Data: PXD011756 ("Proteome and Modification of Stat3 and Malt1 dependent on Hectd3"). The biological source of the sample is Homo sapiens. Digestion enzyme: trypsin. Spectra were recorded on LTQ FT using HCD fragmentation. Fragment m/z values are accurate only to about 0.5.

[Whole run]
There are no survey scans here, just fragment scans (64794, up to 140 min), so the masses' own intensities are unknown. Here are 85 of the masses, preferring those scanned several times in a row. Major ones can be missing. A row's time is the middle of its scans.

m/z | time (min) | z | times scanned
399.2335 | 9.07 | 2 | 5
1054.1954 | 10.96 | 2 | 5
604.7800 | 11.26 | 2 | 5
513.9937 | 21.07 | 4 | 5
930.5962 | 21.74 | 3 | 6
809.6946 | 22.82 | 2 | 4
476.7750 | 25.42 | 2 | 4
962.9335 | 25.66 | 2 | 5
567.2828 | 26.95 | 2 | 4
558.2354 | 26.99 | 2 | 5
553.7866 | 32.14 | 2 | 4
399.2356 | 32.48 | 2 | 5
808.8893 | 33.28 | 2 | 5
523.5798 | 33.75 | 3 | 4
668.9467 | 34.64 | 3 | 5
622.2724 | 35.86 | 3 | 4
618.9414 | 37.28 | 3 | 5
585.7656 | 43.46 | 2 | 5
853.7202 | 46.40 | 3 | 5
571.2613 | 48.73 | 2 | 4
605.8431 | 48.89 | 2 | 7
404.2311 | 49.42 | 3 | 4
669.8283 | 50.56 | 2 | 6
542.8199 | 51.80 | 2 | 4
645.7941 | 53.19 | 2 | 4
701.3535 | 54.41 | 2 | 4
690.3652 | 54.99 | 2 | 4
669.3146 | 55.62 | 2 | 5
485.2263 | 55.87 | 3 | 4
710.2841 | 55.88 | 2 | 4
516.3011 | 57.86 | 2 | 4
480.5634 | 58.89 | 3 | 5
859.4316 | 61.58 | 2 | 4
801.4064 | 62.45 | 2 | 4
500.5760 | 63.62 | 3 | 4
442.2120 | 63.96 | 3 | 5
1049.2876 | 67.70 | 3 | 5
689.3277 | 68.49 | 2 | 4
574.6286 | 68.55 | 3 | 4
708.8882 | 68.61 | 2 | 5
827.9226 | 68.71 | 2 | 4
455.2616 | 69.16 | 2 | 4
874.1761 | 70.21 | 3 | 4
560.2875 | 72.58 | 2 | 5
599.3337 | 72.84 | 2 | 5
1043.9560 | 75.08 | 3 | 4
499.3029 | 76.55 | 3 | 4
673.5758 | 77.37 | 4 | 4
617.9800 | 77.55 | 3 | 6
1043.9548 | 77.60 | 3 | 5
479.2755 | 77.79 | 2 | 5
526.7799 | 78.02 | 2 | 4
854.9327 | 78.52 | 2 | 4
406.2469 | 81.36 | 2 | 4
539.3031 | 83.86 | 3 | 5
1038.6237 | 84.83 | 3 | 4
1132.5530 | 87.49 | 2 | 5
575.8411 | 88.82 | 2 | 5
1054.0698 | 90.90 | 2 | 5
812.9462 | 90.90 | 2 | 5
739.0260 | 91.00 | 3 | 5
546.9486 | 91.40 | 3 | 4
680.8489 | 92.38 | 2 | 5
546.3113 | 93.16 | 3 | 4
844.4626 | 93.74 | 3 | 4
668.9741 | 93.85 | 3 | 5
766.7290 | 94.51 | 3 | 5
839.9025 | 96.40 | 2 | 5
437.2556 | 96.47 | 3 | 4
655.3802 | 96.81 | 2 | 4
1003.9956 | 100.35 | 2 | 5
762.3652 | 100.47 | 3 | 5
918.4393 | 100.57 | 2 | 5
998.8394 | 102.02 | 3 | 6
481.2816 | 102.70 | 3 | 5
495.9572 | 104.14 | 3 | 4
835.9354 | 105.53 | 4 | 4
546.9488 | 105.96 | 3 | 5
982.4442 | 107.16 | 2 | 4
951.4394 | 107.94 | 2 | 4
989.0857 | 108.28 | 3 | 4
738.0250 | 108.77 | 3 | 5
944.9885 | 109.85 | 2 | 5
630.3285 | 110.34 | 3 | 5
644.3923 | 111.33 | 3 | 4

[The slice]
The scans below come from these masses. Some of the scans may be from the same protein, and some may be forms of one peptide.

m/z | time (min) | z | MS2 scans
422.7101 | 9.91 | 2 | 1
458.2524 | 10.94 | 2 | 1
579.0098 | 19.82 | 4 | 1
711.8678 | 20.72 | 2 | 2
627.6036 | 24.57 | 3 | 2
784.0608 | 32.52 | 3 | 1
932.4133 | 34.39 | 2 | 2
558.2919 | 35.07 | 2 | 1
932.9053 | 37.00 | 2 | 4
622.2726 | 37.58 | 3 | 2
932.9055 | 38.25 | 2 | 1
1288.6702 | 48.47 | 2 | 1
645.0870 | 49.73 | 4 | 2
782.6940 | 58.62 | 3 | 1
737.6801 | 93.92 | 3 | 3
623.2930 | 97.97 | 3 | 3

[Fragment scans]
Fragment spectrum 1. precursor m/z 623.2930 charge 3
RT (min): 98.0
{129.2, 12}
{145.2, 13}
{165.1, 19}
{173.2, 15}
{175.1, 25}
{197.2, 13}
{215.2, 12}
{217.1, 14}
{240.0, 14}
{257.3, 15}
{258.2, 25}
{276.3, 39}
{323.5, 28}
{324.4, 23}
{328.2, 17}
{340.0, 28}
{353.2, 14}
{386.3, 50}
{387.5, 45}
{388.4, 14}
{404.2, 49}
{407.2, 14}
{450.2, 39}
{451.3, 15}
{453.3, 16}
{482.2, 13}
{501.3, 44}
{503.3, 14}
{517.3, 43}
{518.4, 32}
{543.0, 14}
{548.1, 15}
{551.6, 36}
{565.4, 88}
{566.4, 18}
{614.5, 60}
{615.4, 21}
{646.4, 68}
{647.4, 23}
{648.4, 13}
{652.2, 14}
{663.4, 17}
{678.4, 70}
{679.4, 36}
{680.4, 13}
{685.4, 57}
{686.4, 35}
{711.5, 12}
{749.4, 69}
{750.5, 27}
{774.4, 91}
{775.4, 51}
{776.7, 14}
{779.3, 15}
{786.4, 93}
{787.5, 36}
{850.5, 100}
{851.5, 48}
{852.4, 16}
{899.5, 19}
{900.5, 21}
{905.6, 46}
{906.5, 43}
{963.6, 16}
Peptide call: M[Oxidation]QQLEQMLTALDQM[Oxidation]R
Assignment confidence: very high
From: Signal transducer and activator of transcription 3 (STAT3, P40763)
Fragment matches: y1 (175.1); b2-H2O (258.2); b2 (276.3); y5(2+) (340.0); b3 (404.2); y3 (450.2); y3 isotope (451.3); b7(2+) (453.3); y8(2+) (482.2); b4 (517.3); y9(2+) (548.1); b9-H2O(2+) (551.6); y4 (565.4); y4 isotope (566.4); b5 (646.4); b5 isotope (647.4); y5 (678.4); y5 isotope (679.4); y6 (749.4); y6 isotope (750.5); b6 (774.4); b6 isotope (775.4); y7 (850.5); y7 isotope (851.5); b7 (905.6); y8 (963.6)

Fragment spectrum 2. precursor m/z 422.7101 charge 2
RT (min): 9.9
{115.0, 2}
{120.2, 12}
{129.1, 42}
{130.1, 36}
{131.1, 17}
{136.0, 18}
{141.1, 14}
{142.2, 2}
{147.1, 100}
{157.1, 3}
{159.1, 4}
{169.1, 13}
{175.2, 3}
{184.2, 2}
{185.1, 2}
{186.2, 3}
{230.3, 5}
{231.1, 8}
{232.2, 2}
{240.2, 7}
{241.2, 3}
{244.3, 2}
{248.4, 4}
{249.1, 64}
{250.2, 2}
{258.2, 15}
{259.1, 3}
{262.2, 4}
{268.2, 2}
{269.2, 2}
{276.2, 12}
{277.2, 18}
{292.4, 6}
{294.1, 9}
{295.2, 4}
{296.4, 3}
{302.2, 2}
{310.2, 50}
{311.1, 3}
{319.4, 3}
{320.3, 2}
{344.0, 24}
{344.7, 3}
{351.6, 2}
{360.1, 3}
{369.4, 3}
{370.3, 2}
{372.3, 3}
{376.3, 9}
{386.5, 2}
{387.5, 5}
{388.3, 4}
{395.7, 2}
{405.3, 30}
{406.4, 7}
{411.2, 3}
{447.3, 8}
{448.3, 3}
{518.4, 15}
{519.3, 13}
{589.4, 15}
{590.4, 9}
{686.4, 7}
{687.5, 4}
Peptide call: SAPAAAGGDK
Assignment confidence: very high
From: Neurabin-2 (PPP1R9B, Q96SB3)
Fragment matches: y1-H2O (129.1); b2-H2O (141.1); y1 (147.1); b2 (159.1); y2-H2O (244.3); y2 (262.2); y3-NH3 (302.2); y8(2+) (344.0); y4 (376.3); y5 (447.3); y5 isotope (448.3); y6 (518.4); y7 (589.4); y8 (686.4); y8 isotope (687.5)

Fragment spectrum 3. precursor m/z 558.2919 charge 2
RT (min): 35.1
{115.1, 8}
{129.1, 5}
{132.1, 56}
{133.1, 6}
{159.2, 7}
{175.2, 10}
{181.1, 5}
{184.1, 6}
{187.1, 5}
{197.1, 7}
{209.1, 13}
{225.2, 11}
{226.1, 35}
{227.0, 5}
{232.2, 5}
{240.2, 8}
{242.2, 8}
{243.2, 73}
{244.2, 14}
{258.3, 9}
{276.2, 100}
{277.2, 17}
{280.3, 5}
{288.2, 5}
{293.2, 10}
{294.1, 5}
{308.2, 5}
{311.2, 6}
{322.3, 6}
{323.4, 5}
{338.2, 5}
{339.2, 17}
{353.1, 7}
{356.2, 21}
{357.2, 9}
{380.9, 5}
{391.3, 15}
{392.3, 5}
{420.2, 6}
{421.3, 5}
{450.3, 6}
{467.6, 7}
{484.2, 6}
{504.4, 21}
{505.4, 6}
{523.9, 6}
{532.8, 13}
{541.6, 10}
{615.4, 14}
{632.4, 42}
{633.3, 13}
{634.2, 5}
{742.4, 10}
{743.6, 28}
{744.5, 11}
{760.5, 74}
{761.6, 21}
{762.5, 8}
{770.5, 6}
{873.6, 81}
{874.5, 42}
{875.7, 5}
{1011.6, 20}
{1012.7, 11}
Peptide call: QLNQGEGTIR
Assignment confidence: very high
From: Dual adapter for phosphotyrosine and 3-phosphotyrosine and 3-phosphoinositide (DAPP1, Q9UN19)
Fragment matches: y1 (175.2); b2-NH3 (225.2); b2 (242.2); b3-H2O (338.2); b3-NH3 (339.2); b3 (356.2); y7(2+) (380.9); y6-NH3 (615.4); y6 (632.4); y6 isotope (633.3); y7-H2O (742.4); y7 (760.5); y7 isotope (761.6); y8 (874.5); y8 isotope (875.7)

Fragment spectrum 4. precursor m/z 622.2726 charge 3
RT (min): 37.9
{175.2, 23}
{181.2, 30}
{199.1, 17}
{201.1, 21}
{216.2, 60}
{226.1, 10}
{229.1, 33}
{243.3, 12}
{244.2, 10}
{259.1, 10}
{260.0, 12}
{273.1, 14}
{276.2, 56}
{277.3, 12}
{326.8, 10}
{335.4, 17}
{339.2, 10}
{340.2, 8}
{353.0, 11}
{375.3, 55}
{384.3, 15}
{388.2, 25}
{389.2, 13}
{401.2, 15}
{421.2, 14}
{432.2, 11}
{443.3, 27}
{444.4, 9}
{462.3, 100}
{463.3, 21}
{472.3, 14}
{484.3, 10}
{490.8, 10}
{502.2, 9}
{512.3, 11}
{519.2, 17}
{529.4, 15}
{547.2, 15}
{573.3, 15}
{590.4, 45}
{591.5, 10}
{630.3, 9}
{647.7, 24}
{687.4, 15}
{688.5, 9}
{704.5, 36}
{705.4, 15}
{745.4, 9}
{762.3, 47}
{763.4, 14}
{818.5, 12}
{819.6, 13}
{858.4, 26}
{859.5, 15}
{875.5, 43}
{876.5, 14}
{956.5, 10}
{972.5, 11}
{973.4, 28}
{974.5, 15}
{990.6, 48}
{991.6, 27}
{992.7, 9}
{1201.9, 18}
Peptide call: SQGDMQDLNGNN[Deamidated]QSVTR
Assignment confidence: low
Could also be: SQGDMQDLN[Deamidated]GNNQSVTR, very low; SQGDMQDLNGN[Deamidated]NQSVTR, very low
From: Signal transducer and activator of transcription 3 (STAT3, P40763)
Fragment matches, assuming the first: y1 (175.2); b2-NH3 (199.1); b2 (216.2); b3 (273.1); y2 (276.2); y3 (375.3); b4 (388.2); y4 (462.3); y4 isotope (463.3); b5 (519.2); y5-NH3 (573.3); y5 (590.4); y5 isotope (591.5); b6-NH3 (630.3); y6-H2O (687.4); y6 (705.4); b7 (762.3); b7 isotope (763.4); y7 (819.6); y8-H2O or b8-NH3 (858.4); b8 (875.5); y9-H2O or b9-NH3 (972.5); y9 (990.6); y9 isotope (991.6)

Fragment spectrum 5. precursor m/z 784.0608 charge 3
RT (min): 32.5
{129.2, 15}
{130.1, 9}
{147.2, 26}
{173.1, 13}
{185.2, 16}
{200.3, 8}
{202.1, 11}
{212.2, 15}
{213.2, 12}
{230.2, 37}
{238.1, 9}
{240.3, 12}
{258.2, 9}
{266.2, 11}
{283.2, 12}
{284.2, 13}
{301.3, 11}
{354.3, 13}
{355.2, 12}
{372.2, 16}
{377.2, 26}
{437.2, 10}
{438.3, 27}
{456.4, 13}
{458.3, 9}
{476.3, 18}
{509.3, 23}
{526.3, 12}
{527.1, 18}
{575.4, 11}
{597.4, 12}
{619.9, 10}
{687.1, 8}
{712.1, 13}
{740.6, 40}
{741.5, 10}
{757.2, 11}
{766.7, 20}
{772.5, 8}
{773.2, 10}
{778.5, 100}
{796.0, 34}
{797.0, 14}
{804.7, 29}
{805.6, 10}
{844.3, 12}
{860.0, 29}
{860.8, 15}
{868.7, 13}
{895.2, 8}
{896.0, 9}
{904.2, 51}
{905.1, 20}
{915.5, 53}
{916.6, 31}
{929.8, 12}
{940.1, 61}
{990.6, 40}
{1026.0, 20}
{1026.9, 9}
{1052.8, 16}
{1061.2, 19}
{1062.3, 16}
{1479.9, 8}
Peptide call: QTAATAAQQGGQANHPTAAVVTEK
Assignment confidence: very high
From: Signal transducer and activator of transcription 3 (STAT3, P40763)
Fragment matches: y1-H2O (129.2); y1 (147.2); a2 (202.1); b2-H2O (212.2); b2 (230.2); y2-H2O (258.2); b3-H2O (283.2); b3-NH3 (284.2); b3 (301.3); b4-H2O (354.3); b4 (372.2); y3 (377.2); y4-H2O or y9(2+) (458.3); y4 (476.3); b6-H2O (526.3); y5 (575.4); b7-H2O (597.4); y14(2+) (712.1); y15(2+) (740.6); y16(2+) (804.7); y17(2+) (868.7); y18-H2O(2+) (895.2); y18(2+) (904.2); y9 (915.5); y9 isotope (916.6); y21(2+) (1026.0); y22(2+) (1061.2); y15 (1479.9)

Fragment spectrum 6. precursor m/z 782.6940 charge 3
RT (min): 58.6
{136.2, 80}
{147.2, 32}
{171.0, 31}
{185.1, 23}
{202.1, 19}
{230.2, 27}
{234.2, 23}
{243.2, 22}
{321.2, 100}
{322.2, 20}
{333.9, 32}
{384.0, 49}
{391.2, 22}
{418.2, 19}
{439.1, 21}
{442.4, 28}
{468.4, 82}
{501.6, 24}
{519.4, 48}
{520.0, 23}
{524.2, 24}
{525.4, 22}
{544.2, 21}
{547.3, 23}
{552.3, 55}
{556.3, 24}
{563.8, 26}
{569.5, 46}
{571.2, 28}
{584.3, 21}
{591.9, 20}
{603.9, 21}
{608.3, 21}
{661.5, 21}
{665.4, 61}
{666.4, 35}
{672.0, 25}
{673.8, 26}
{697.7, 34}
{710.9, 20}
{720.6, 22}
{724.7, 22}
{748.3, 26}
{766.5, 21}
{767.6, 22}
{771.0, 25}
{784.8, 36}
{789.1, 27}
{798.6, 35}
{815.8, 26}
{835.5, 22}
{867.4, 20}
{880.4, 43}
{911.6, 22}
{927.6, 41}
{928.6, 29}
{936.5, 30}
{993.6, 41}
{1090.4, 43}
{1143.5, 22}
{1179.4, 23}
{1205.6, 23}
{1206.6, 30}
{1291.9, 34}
Peptide call: HGDEIITSTTSNYETQTFSSK
Assignment confidence: very high
From: Pre-mRNA-processing-splicing factor 8 (PRPF8, Q6P2Q9)
Fragment matches: imm Y (136.2); y1 (147.2); y2 (234.2); y3 (321.2); b7(2+) (384.0); y4 (468.4); b10-H2O(2+) (519.4); b5 (552.3); y5 (569.5); b6 (665.4); b6 isotope (666.4); y6 (697.7); b7 (766.5); y7 (798.6); b8-H2O (835.5); y8 (927.6); y8 isotope (928.6); b9-H2O (936.5); y9 (1090.4); y11 (1291.9)

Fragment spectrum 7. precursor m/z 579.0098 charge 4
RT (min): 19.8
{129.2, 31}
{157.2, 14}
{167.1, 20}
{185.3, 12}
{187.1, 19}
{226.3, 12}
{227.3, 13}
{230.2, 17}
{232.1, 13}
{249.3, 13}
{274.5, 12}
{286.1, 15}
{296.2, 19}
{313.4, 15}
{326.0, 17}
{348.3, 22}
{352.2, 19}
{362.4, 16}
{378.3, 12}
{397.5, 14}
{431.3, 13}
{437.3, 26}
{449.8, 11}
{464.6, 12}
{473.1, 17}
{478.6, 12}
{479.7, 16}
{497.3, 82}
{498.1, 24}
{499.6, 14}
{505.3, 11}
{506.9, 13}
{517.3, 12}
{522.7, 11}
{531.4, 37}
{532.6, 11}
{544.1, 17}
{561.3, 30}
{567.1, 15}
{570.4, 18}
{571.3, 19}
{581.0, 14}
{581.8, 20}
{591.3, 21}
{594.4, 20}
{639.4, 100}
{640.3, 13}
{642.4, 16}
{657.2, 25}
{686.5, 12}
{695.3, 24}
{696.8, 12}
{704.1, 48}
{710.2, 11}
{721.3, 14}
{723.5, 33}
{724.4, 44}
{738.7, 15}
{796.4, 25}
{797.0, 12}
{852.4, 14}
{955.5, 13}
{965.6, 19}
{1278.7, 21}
Peptide call: AGRPDPEPSEPSKEDQESSDR
Assignment confidence: very high
From: Capping protein-inhibiting regulator of actin dynamics (CRACD, Q6ZU35)
Fragment matches: b2 (129.2); y1-H2O (157.2); b5(2+) (249.3); b7(2+) (362.4); b5 (497.3); b5 isotope (498.1); b6 (594.4); y11(2+) (639.4); y12(2+) (704.1); y6 (721.3); b7 (723.5); b15(2+) (797.0); y8 (965.6)

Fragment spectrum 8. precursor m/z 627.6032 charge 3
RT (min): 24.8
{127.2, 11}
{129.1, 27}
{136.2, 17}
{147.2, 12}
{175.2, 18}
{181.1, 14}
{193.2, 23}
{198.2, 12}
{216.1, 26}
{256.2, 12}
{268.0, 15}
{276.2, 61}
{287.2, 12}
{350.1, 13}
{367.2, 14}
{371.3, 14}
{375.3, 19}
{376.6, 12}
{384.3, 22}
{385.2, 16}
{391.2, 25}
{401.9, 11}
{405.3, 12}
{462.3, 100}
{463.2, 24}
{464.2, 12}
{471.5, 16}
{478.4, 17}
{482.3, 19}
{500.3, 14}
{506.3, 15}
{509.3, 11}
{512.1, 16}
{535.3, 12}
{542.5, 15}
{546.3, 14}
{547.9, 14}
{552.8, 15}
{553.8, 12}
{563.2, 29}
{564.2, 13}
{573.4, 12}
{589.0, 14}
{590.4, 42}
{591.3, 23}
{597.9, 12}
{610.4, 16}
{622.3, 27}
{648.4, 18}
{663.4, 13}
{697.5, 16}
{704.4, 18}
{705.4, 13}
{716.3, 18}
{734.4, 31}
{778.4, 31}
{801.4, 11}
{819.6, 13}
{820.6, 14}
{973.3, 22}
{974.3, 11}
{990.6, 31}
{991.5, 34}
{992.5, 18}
Peptide call: SQGDM[Oxidation]QDLN[Deamidated]GNNQSVTR
Assignment confidence: low
Could also be: SQGDM[Oxidation]QDLNGNN[Deamidated]QSVTR, very low; SQGDM[Oxidation]QDLNGN[Deamidated]NQSVTR, very low; SQGDM[Oxidation]QDLNGNNQ[Deamidated]SVTR, very low
From: Signal transducer and activator of transcription 3 (STAT3, P40763)
Fragment matches, assuming the first: y1 (175.2); b2 (216.1); b3-NH3 (256.2); y2 (276.2); y3 (375.3); y4 (462.3); y4 isotope (463.2); b5 (535.3); y5 (590.4); b6 (663.4); y6 (704.4); b7 (778.4); y9 (990.6)

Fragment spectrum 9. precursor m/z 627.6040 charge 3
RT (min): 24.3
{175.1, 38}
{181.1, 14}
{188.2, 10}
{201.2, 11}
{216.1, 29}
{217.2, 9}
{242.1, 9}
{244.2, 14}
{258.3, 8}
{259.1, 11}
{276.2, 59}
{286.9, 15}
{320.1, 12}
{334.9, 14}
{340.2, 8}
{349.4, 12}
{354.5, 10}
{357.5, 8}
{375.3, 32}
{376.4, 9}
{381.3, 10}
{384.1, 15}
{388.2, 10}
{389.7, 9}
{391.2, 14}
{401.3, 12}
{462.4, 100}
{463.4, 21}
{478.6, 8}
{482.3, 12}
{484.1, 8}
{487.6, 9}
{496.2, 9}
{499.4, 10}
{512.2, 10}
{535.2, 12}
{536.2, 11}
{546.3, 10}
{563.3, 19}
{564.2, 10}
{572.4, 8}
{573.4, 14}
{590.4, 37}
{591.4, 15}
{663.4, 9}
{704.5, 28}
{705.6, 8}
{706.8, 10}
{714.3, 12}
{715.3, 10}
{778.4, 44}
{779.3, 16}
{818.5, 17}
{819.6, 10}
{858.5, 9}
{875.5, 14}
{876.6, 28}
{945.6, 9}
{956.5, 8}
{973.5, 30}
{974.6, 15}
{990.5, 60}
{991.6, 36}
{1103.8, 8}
Peptide call: SQGDM[Oxidation]QDLN[Deamidated]GNNQSVTR
Assignment confidence: high
From: Signal transducer and activator of transcription 3 (STAT3, P40763)
Fragment matches: y1 (175.1); a2 or y3(2+) (188.2); b2 (216.1); y2-H2O (258.3); y2 (276.2); y3 (375.3); y3 isotope (376.4); b4 (388.2); y4 (462.4); y4 isotope (463.4); b5 (535.2); y5-NH3 (573.4); y5 (590.4); y5 isotope (591.4); b6 (663.4); y6 (704.5); y6 isotope (705.6); b7 (778.4); b7 isotope (779.3); y7 (818.5); y7 isotope (819.6); y8-NH3 (858.5); y8 (875.5); y9-NH3 (973.5); y9-NH3 isotope (974.6); y9 (990.5); y9 isotope (991.6)

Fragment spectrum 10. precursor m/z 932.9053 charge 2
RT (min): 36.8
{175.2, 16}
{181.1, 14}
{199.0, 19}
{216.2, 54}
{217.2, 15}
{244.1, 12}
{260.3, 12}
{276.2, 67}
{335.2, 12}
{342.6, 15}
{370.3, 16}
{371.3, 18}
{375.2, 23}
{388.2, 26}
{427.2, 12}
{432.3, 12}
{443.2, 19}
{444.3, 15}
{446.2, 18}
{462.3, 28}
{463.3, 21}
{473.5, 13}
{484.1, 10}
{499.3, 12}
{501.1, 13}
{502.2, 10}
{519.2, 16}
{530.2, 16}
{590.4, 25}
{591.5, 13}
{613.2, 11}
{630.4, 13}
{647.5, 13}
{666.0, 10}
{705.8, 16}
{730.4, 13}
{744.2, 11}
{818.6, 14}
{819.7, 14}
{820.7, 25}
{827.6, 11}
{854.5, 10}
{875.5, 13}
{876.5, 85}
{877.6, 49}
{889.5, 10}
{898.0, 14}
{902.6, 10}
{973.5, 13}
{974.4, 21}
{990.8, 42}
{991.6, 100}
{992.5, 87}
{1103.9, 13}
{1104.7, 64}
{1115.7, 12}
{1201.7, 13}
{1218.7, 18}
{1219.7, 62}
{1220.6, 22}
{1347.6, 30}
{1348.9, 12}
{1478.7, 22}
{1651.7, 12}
Against scan 9, this peptide measures about 15.99 Da lighter. The peaks in common include scan 9's b2, b4, y1, y2, y3, y4 and y5. Moved by the same mass: scan 9's b5 to 519.2.
Peptide call: SQGDMQDLNGNN[Deamidated]QSVTR
Assignment confidence: moderate
Could also be: SQGDMQDLNGNNQ[Deamidated]SVTR, very low; SQGDMQDLN[Deamidated]GNNQSVTR, very low; SQGDMQDLNGN[Deamidated]NQSVTR, very low
From: Signal transducer and activator of transcription 3 (STAT3, P40763)
Fragment matches, assuming the first: y1 (175.2); b2-NH3 (199.0); b2 (216.2); y2 (276.2); b4-H2O (370.3); y3 (375.2); b4 (388.2); y4 (462.3); b5 (519.2); y5 (590.4); y5 isotope (591.5); b6-NH3 (630.4); b8 (875.5); y8 (876.5); y8 isotope (877.6); y16(2+) (889.5); y9-NH3 (973.5); y11 (1218.7)

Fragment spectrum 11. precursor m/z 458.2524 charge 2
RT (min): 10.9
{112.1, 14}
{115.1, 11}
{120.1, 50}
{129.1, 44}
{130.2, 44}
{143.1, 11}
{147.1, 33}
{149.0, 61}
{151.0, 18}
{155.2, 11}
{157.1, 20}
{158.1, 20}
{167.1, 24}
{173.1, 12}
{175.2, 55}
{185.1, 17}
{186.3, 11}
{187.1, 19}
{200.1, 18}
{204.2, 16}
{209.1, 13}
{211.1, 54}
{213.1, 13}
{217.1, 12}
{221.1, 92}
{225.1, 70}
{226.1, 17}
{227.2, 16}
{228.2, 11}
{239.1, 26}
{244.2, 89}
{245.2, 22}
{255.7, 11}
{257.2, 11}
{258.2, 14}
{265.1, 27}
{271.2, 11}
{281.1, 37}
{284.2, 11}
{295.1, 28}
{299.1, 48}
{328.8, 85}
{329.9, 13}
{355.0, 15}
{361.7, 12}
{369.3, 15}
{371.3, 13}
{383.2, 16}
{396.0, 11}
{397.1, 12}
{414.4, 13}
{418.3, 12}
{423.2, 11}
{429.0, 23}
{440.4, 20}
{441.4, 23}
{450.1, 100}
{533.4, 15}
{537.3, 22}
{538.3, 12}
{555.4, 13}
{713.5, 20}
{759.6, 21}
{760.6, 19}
Peptide call: RPETAVSR
Assignment confidence: high
From: Capping protein-inhibiting regulator of actin dynamics (CRACD, Q6ZU35)
Fragment matches: a1 (129.1); y1-H2O (157.1); y1-NH3 (158.1); y1 (175.2); b3 (383.2); p-NH3(2+) (450.1); y5 (533.4); b5-H2O (537.3); b5 (555.4); y7 (759.6)

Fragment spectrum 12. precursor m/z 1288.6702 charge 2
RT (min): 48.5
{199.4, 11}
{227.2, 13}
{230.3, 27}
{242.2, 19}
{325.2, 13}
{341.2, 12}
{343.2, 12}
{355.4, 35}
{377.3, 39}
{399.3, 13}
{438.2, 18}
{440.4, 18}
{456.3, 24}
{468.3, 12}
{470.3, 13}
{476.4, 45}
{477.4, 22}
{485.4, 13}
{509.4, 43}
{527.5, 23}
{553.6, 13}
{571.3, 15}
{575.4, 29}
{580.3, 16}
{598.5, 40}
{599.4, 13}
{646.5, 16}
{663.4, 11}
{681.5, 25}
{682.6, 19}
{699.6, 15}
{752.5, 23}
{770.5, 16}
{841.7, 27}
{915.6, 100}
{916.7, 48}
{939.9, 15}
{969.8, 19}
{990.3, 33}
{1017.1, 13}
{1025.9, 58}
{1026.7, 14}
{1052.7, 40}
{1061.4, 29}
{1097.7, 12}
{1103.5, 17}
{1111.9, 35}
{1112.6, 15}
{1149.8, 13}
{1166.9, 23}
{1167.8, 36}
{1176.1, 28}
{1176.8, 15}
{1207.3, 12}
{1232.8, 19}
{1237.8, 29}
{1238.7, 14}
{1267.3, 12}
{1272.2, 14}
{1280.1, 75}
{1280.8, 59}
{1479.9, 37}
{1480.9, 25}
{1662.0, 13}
Compared with scan 5, the neutral mass is about 226.17 Da heavier. Recurring here: that scan's y3, y4, y5, y9, y15, y21(2+) and y22(2+). Moved by the same mass: scan 5's b3 to 527.5 (b5 here), b4 to 598.5 (b6 here).
Peptide call: LLQTAATAAQQGGQANHPTAAVVTEK
Assignment confidence: very high
From: Signal transducer and activator of transcription 3 (STAT3, P40763)
Fragment matches: a2 (199.4); b2 (227.2); b3 (355.4); y3 (377.3); y4 (476.4); b5-H2O (509.4); b5 (527.5); y5 (575.4); b6 (598.5); b6 isotope (599.4); y6 (646.5); b7-H2O (681.5); b7 (699.6); b8-H2O (752.5); b8 (770.5); b9 (841.7); y9 (915.6); y9 isotope (916.7); y20(2+) (990.3); y21(2+) (1025.9); y10 (1052.7); y22(2+) (1061.4); b11 (1097.7); y23(2+) (1111.9); y24-H2O(2+) or y11 (1166.9); y12 (1237.8); y12 isotope (1238.7); p-H2O(2+) (1280.1); y15 (1479.9); y15 isotope (1480.9); b17 (1662.0)

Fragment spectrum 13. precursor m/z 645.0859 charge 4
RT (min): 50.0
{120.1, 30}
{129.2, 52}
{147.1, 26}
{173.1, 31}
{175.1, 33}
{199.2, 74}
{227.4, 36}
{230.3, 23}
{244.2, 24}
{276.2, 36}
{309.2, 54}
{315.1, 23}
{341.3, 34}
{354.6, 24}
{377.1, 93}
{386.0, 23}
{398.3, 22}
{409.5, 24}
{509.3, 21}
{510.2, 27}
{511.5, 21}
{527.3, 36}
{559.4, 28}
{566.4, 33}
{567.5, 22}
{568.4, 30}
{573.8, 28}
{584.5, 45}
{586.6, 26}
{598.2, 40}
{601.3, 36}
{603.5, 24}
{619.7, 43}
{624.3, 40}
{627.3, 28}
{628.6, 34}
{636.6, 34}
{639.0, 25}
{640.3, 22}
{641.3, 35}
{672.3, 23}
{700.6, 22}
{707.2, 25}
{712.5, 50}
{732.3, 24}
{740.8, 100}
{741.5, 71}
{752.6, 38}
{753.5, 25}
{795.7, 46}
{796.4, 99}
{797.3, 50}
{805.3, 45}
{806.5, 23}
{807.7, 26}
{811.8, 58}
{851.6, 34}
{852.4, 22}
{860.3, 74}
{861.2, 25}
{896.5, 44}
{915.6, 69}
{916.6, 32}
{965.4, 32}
Relative to scan 12, the neutral mass is about 0.99 Da heavier. The peaks in common include that scan's b5, b6, y3 and y9.
Peptide call: LLQTAATAAQQGGQAN[Deamidated]HPTAAVVTEK
Assignment confidence: moderate
Could also be: LLQTAATAAQQGGQ[Deamidated]ANHPTAAVVTEK, very low
From: Signal transducer and activator of transcription 3 (STAT3, P40763)
Fragment matches, assuming the first: y1-H2O (129.2); y1 (147.1); a2 (199.2); y2 (276.2); y3 (377.1); b8(2+) (386.0); b5-H2O (509.3); b5-NH3 (510.2); b5 (527.3); b6 (598.2); y18(3+) (603.5); y19(3+) (627.3); y14(2+) (712.5); y15(2+) (740.8); y16(2+) (805.3); y9 (915.6); y9 isotope (916.6)

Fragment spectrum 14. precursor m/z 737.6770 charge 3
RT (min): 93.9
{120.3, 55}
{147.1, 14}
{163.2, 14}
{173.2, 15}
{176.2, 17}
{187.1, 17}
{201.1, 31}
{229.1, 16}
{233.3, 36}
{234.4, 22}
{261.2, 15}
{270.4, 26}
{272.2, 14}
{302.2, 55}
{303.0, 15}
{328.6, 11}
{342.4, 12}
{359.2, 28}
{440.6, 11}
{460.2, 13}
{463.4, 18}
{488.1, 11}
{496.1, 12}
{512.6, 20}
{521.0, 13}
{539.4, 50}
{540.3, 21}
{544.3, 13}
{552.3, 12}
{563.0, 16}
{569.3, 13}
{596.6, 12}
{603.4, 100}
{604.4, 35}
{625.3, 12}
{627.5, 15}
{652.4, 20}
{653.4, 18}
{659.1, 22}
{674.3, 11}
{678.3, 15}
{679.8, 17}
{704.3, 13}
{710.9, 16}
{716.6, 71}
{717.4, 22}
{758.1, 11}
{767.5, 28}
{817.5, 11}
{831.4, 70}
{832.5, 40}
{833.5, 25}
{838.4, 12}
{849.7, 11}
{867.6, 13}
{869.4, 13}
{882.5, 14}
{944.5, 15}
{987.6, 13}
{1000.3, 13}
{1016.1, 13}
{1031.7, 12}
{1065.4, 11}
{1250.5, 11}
Peptide call: AC[Carbamidomethyl]SKTEDNGPKEDSSLPTFK
Assignment confidence: moderate
From: Fidgetin-like protein 1 (FIGNL1, Q6PIW4), if the peptide is right
Fragment matches: imm F (120.3); y1 (147.1); y14(3+) or y9(2+) (512.6); y11(2+) (625.3); b13(2+) (716.6)

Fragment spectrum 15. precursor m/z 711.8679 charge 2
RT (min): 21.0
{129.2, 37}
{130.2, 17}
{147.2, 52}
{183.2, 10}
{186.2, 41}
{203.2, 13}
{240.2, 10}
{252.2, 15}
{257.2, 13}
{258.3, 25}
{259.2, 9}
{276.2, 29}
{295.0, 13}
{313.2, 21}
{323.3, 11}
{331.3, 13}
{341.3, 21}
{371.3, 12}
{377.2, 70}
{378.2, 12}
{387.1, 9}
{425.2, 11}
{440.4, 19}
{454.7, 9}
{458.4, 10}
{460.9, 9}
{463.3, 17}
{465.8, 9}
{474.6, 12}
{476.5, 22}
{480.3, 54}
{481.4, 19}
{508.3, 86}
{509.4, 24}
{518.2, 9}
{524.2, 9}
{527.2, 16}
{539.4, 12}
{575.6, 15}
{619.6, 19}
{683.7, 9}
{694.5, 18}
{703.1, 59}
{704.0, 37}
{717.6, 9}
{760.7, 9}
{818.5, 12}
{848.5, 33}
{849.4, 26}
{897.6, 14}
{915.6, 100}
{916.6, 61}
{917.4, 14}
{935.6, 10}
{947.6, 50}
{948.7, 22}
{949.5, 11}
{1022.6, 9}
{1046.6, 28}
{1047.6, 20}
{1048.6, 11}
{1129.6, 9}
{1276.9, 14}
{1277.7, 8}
Compared with scan 5, the neutral mass is about 927.44 Da lighter. The peaks in common include that scan's y1, y3, y4, y5 and y9.
Peptide call: GQANHPTAAVVTEK
Assignment confidence: very high
From: Signal transducer and activator of transcription 3 (STAT3, P40763)
Fragment matches: y1-H2O (129.2); y1 (147.2); b2 (186.2); b3-NH3 (240.2); b3 (257.2); y2 (276.2); b4 (371.3); y3 (377.2); y3 isotope (378.2); y4-H2O or y9(2+) (458.4); y4 (476.5); a5 (480.3); b5 (508.3); b5 isotope (509.4); y10(2+) (527.2); y5 (575.6); y12(2+) (619.6); y13(2+) (683.7); p-H2O(2+) (703.1); y7 (717.6); y8 (818.5); b9 (848.5); y9-H2O (897.6); y9 (915.6); y9 isotope (916.6); b10 (947.6); b10 isotope (948.7); b11 (1046.6); b11 isotope (1047.6); b12-H2O (1129.6)

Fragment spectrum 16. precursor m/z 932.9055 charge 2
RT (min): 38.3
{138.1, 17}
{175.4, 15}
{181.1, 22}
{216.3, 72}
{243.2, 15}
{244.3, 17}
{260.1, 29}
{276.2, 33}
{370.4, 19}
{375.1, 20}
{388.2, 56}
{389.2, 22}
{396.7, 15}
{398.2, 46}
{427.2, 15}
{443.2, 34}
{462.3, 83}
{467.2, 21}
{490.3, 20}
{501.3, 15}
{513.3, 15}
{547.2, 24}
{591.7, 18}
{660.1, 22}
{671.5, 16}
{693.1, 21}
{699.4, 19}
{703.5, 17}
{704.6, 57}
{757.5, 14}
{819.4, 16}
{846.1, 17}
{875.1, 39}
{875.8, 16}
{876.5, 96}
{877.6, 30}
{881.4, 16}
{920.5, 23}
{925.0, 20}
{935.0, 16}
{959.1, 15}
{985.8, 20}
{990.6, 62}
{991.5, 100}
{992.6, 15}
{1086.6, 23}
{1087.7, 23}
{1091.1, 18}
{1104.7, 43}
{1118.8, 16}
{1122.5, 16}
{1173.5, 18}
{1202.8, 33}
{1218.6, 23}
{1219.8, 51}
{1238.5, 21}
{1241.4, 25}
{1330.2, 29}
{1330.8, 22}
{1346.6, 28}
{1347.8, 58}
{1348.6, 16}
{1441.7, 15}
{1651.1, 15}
Relative to scan 9, this peptide measures about 15.99 Da lighter. Recurring here: that scan's b2, b4, y1, y2, y3, y4, y6 and y9.
Peptide call: SQGDMQDLNGN[Deamidated]NQSVTR
Assignment confidence: moderate
Could also be: SQGDMQDLN[Deamidated]GNNQSVTR, very low; SQGDMQDLNGNNQ[Deamidated]SVTR, very low
From: Signal transducer and activator of transcription 3 (STAT3, P40763)
Fragment matches, assuming the first: y1 (175.4); b2 (216.3); y2 (276.2); y3 (375.1); b4 (388.2); y4 (462.3); b5-H2O (501.3); y6 (704.6); y7 (819.4); y8 (876.5); y8 isotope (877.6); y9 (990.6); y10-NH3 (1086.6); y11 (1218.6); y12 (1346.6)

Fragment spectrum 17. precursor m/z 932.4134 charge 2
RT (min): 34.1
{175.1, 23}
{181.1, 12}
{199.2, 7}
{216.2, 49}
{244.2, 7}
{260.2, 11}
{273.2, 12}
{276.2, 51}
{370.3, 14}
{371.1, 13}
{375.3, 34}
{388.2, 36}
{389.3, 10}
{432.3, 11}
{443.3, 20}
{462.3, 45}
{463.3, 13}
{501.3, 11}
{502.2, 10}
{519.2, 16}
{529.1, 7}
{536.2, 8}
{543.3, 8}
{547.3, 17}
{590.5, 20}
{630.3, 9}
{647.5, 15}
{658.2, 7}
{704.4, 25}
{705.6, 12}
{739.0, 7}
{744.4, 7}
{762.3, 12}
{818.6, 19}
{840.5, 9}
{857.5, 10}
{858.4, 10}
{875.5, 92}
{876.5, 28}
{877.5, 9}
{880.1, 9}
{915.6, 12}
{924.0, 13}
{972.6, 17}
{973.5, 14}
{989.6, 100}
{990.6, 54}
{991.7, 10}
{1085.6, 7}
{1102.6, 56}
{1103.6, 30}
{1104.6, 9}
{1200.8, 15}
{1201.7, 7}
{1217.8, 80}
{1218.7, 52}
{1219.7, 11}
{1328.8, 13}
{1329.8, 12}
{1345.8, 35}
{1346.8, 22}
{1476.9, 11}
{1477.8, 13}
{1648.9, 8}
Compared with scan 9, this peptide measures about 16.98 Da lighter. The peaks in common include that scan's y1, y2, y3, y4, y5, y6, y7 and y8.
Peptide call: SQGDMQDLNGNNQSVTR
Assignment confidence: very high
From: Signal transducer and activator of transcription 3 (STAT3, P40763)
Fragment matches: y1 (175.1); b2-NH3 (199.2); b2 (216.2); b3 (273.2); y2 (276.2); b4-H2O (370.3); y3 (375.3); b4 (388.2); b4 isotope (389.3); y4 (462.3); y4 isotope (463.3); b5-H2O (501.3); b5 (519.2); y5 (590.5); b6-NH3 (630.3); b6 (647.5); y6 (704.4); y6 isotope (705.6); y13(2+) (739.0); b7-H2O (744.4); b7 (762.3); y7 (818.6); y8-H2O or b8-H2O (857.5); b8-NH3 (858.4); y8 (875.5); y8 isotope (876.5); y16-H2O(2+) (880.1); y9 (989.6); y9 isotope (990.6); y10-NH3 (1085.6); y10 (1102.6); y10 isotope (1103.6); y11 (1217.8); y11 isotope (1218.7); y12-NH3 (1328.8); y12-NH3 isotope (1329.8); y12 (1345.8); y12 isotope (1346.8); y13 (1476.9); y13 isotope (1477.8); y15 (1648.9)

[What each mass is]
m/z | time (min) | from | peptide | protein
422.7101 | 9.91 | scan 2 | SAPAAAGGDK | PPP1R9B
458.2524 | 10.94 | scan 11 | RPETAVSR | CRACD
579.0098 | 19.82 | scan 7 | AGRPDPEPSEPSKEDQESSDR | CRACD
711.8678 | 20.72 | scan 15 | GQANHPTAAVVTEK | STAT3
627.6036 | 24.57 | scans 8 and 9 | SQGDM[Oxidation]QDLN[Deamidated]GNNQSVTR | STAT3
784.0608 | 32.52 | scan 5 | QTAATAAQQGGQANHPTAAVVTEK | STAT3
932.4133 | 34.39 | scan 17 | SQGDMQDLNGNNQSVTR | STAT3
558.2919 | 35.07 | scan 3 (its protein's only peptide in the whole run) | QLNQGEGTIR | DAPP1 (rests on one peptide)
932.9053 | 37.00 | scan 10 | SQGDMQDLNGNN[Deamidated]QSVTR (site uncertain) | STAT3
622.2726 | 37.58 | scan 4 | SQGDMQDLNGNN[Deamidated]QSVTR (site uncertain) | STAT3
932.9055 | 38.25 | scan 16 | SQGDMQDLNGN[Deamidated]NQSVTR (site uncertain) | STAT3
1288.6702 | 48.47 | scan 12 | LLQTAATAAQQGGQANHPTAAVVTEK | STAT3
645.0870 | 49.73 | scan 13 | LLQTAATAAQQGGQAN[Deamidated]HPTAAVVTEK (site uncertain) | STAT3
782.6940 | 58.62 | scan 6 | HGDEIITSTTSNYETQTFSSK | PRPF8
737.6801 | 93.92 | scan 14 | AC[Carbamidomethyl]SKTEDNGPKEDSSLPTFK (uncertain) | FIGNL1, if the peptide is right
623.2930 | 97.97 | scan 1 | M[Oxidation]QQLEQMLTALDQM[Oxidation]R | STAT3

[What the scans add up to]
- Scans 1, 4, 5, 8, 9, 10, 12, 13, 15, 16 and 17: 5 peptides of Signal transducer and activator of transcription 3 (STAT3, P40763). These scans cover residues 115-140, 181-197 and 200-214 of its 770 residues.
- Scans 7 and 11: 2 peptides of Capping protein-inhibiting regulator of actin dynamics (CRACD, Q6ZU35). These scans cover residues 993-1013 and 1155-1162 of its 1233 residues.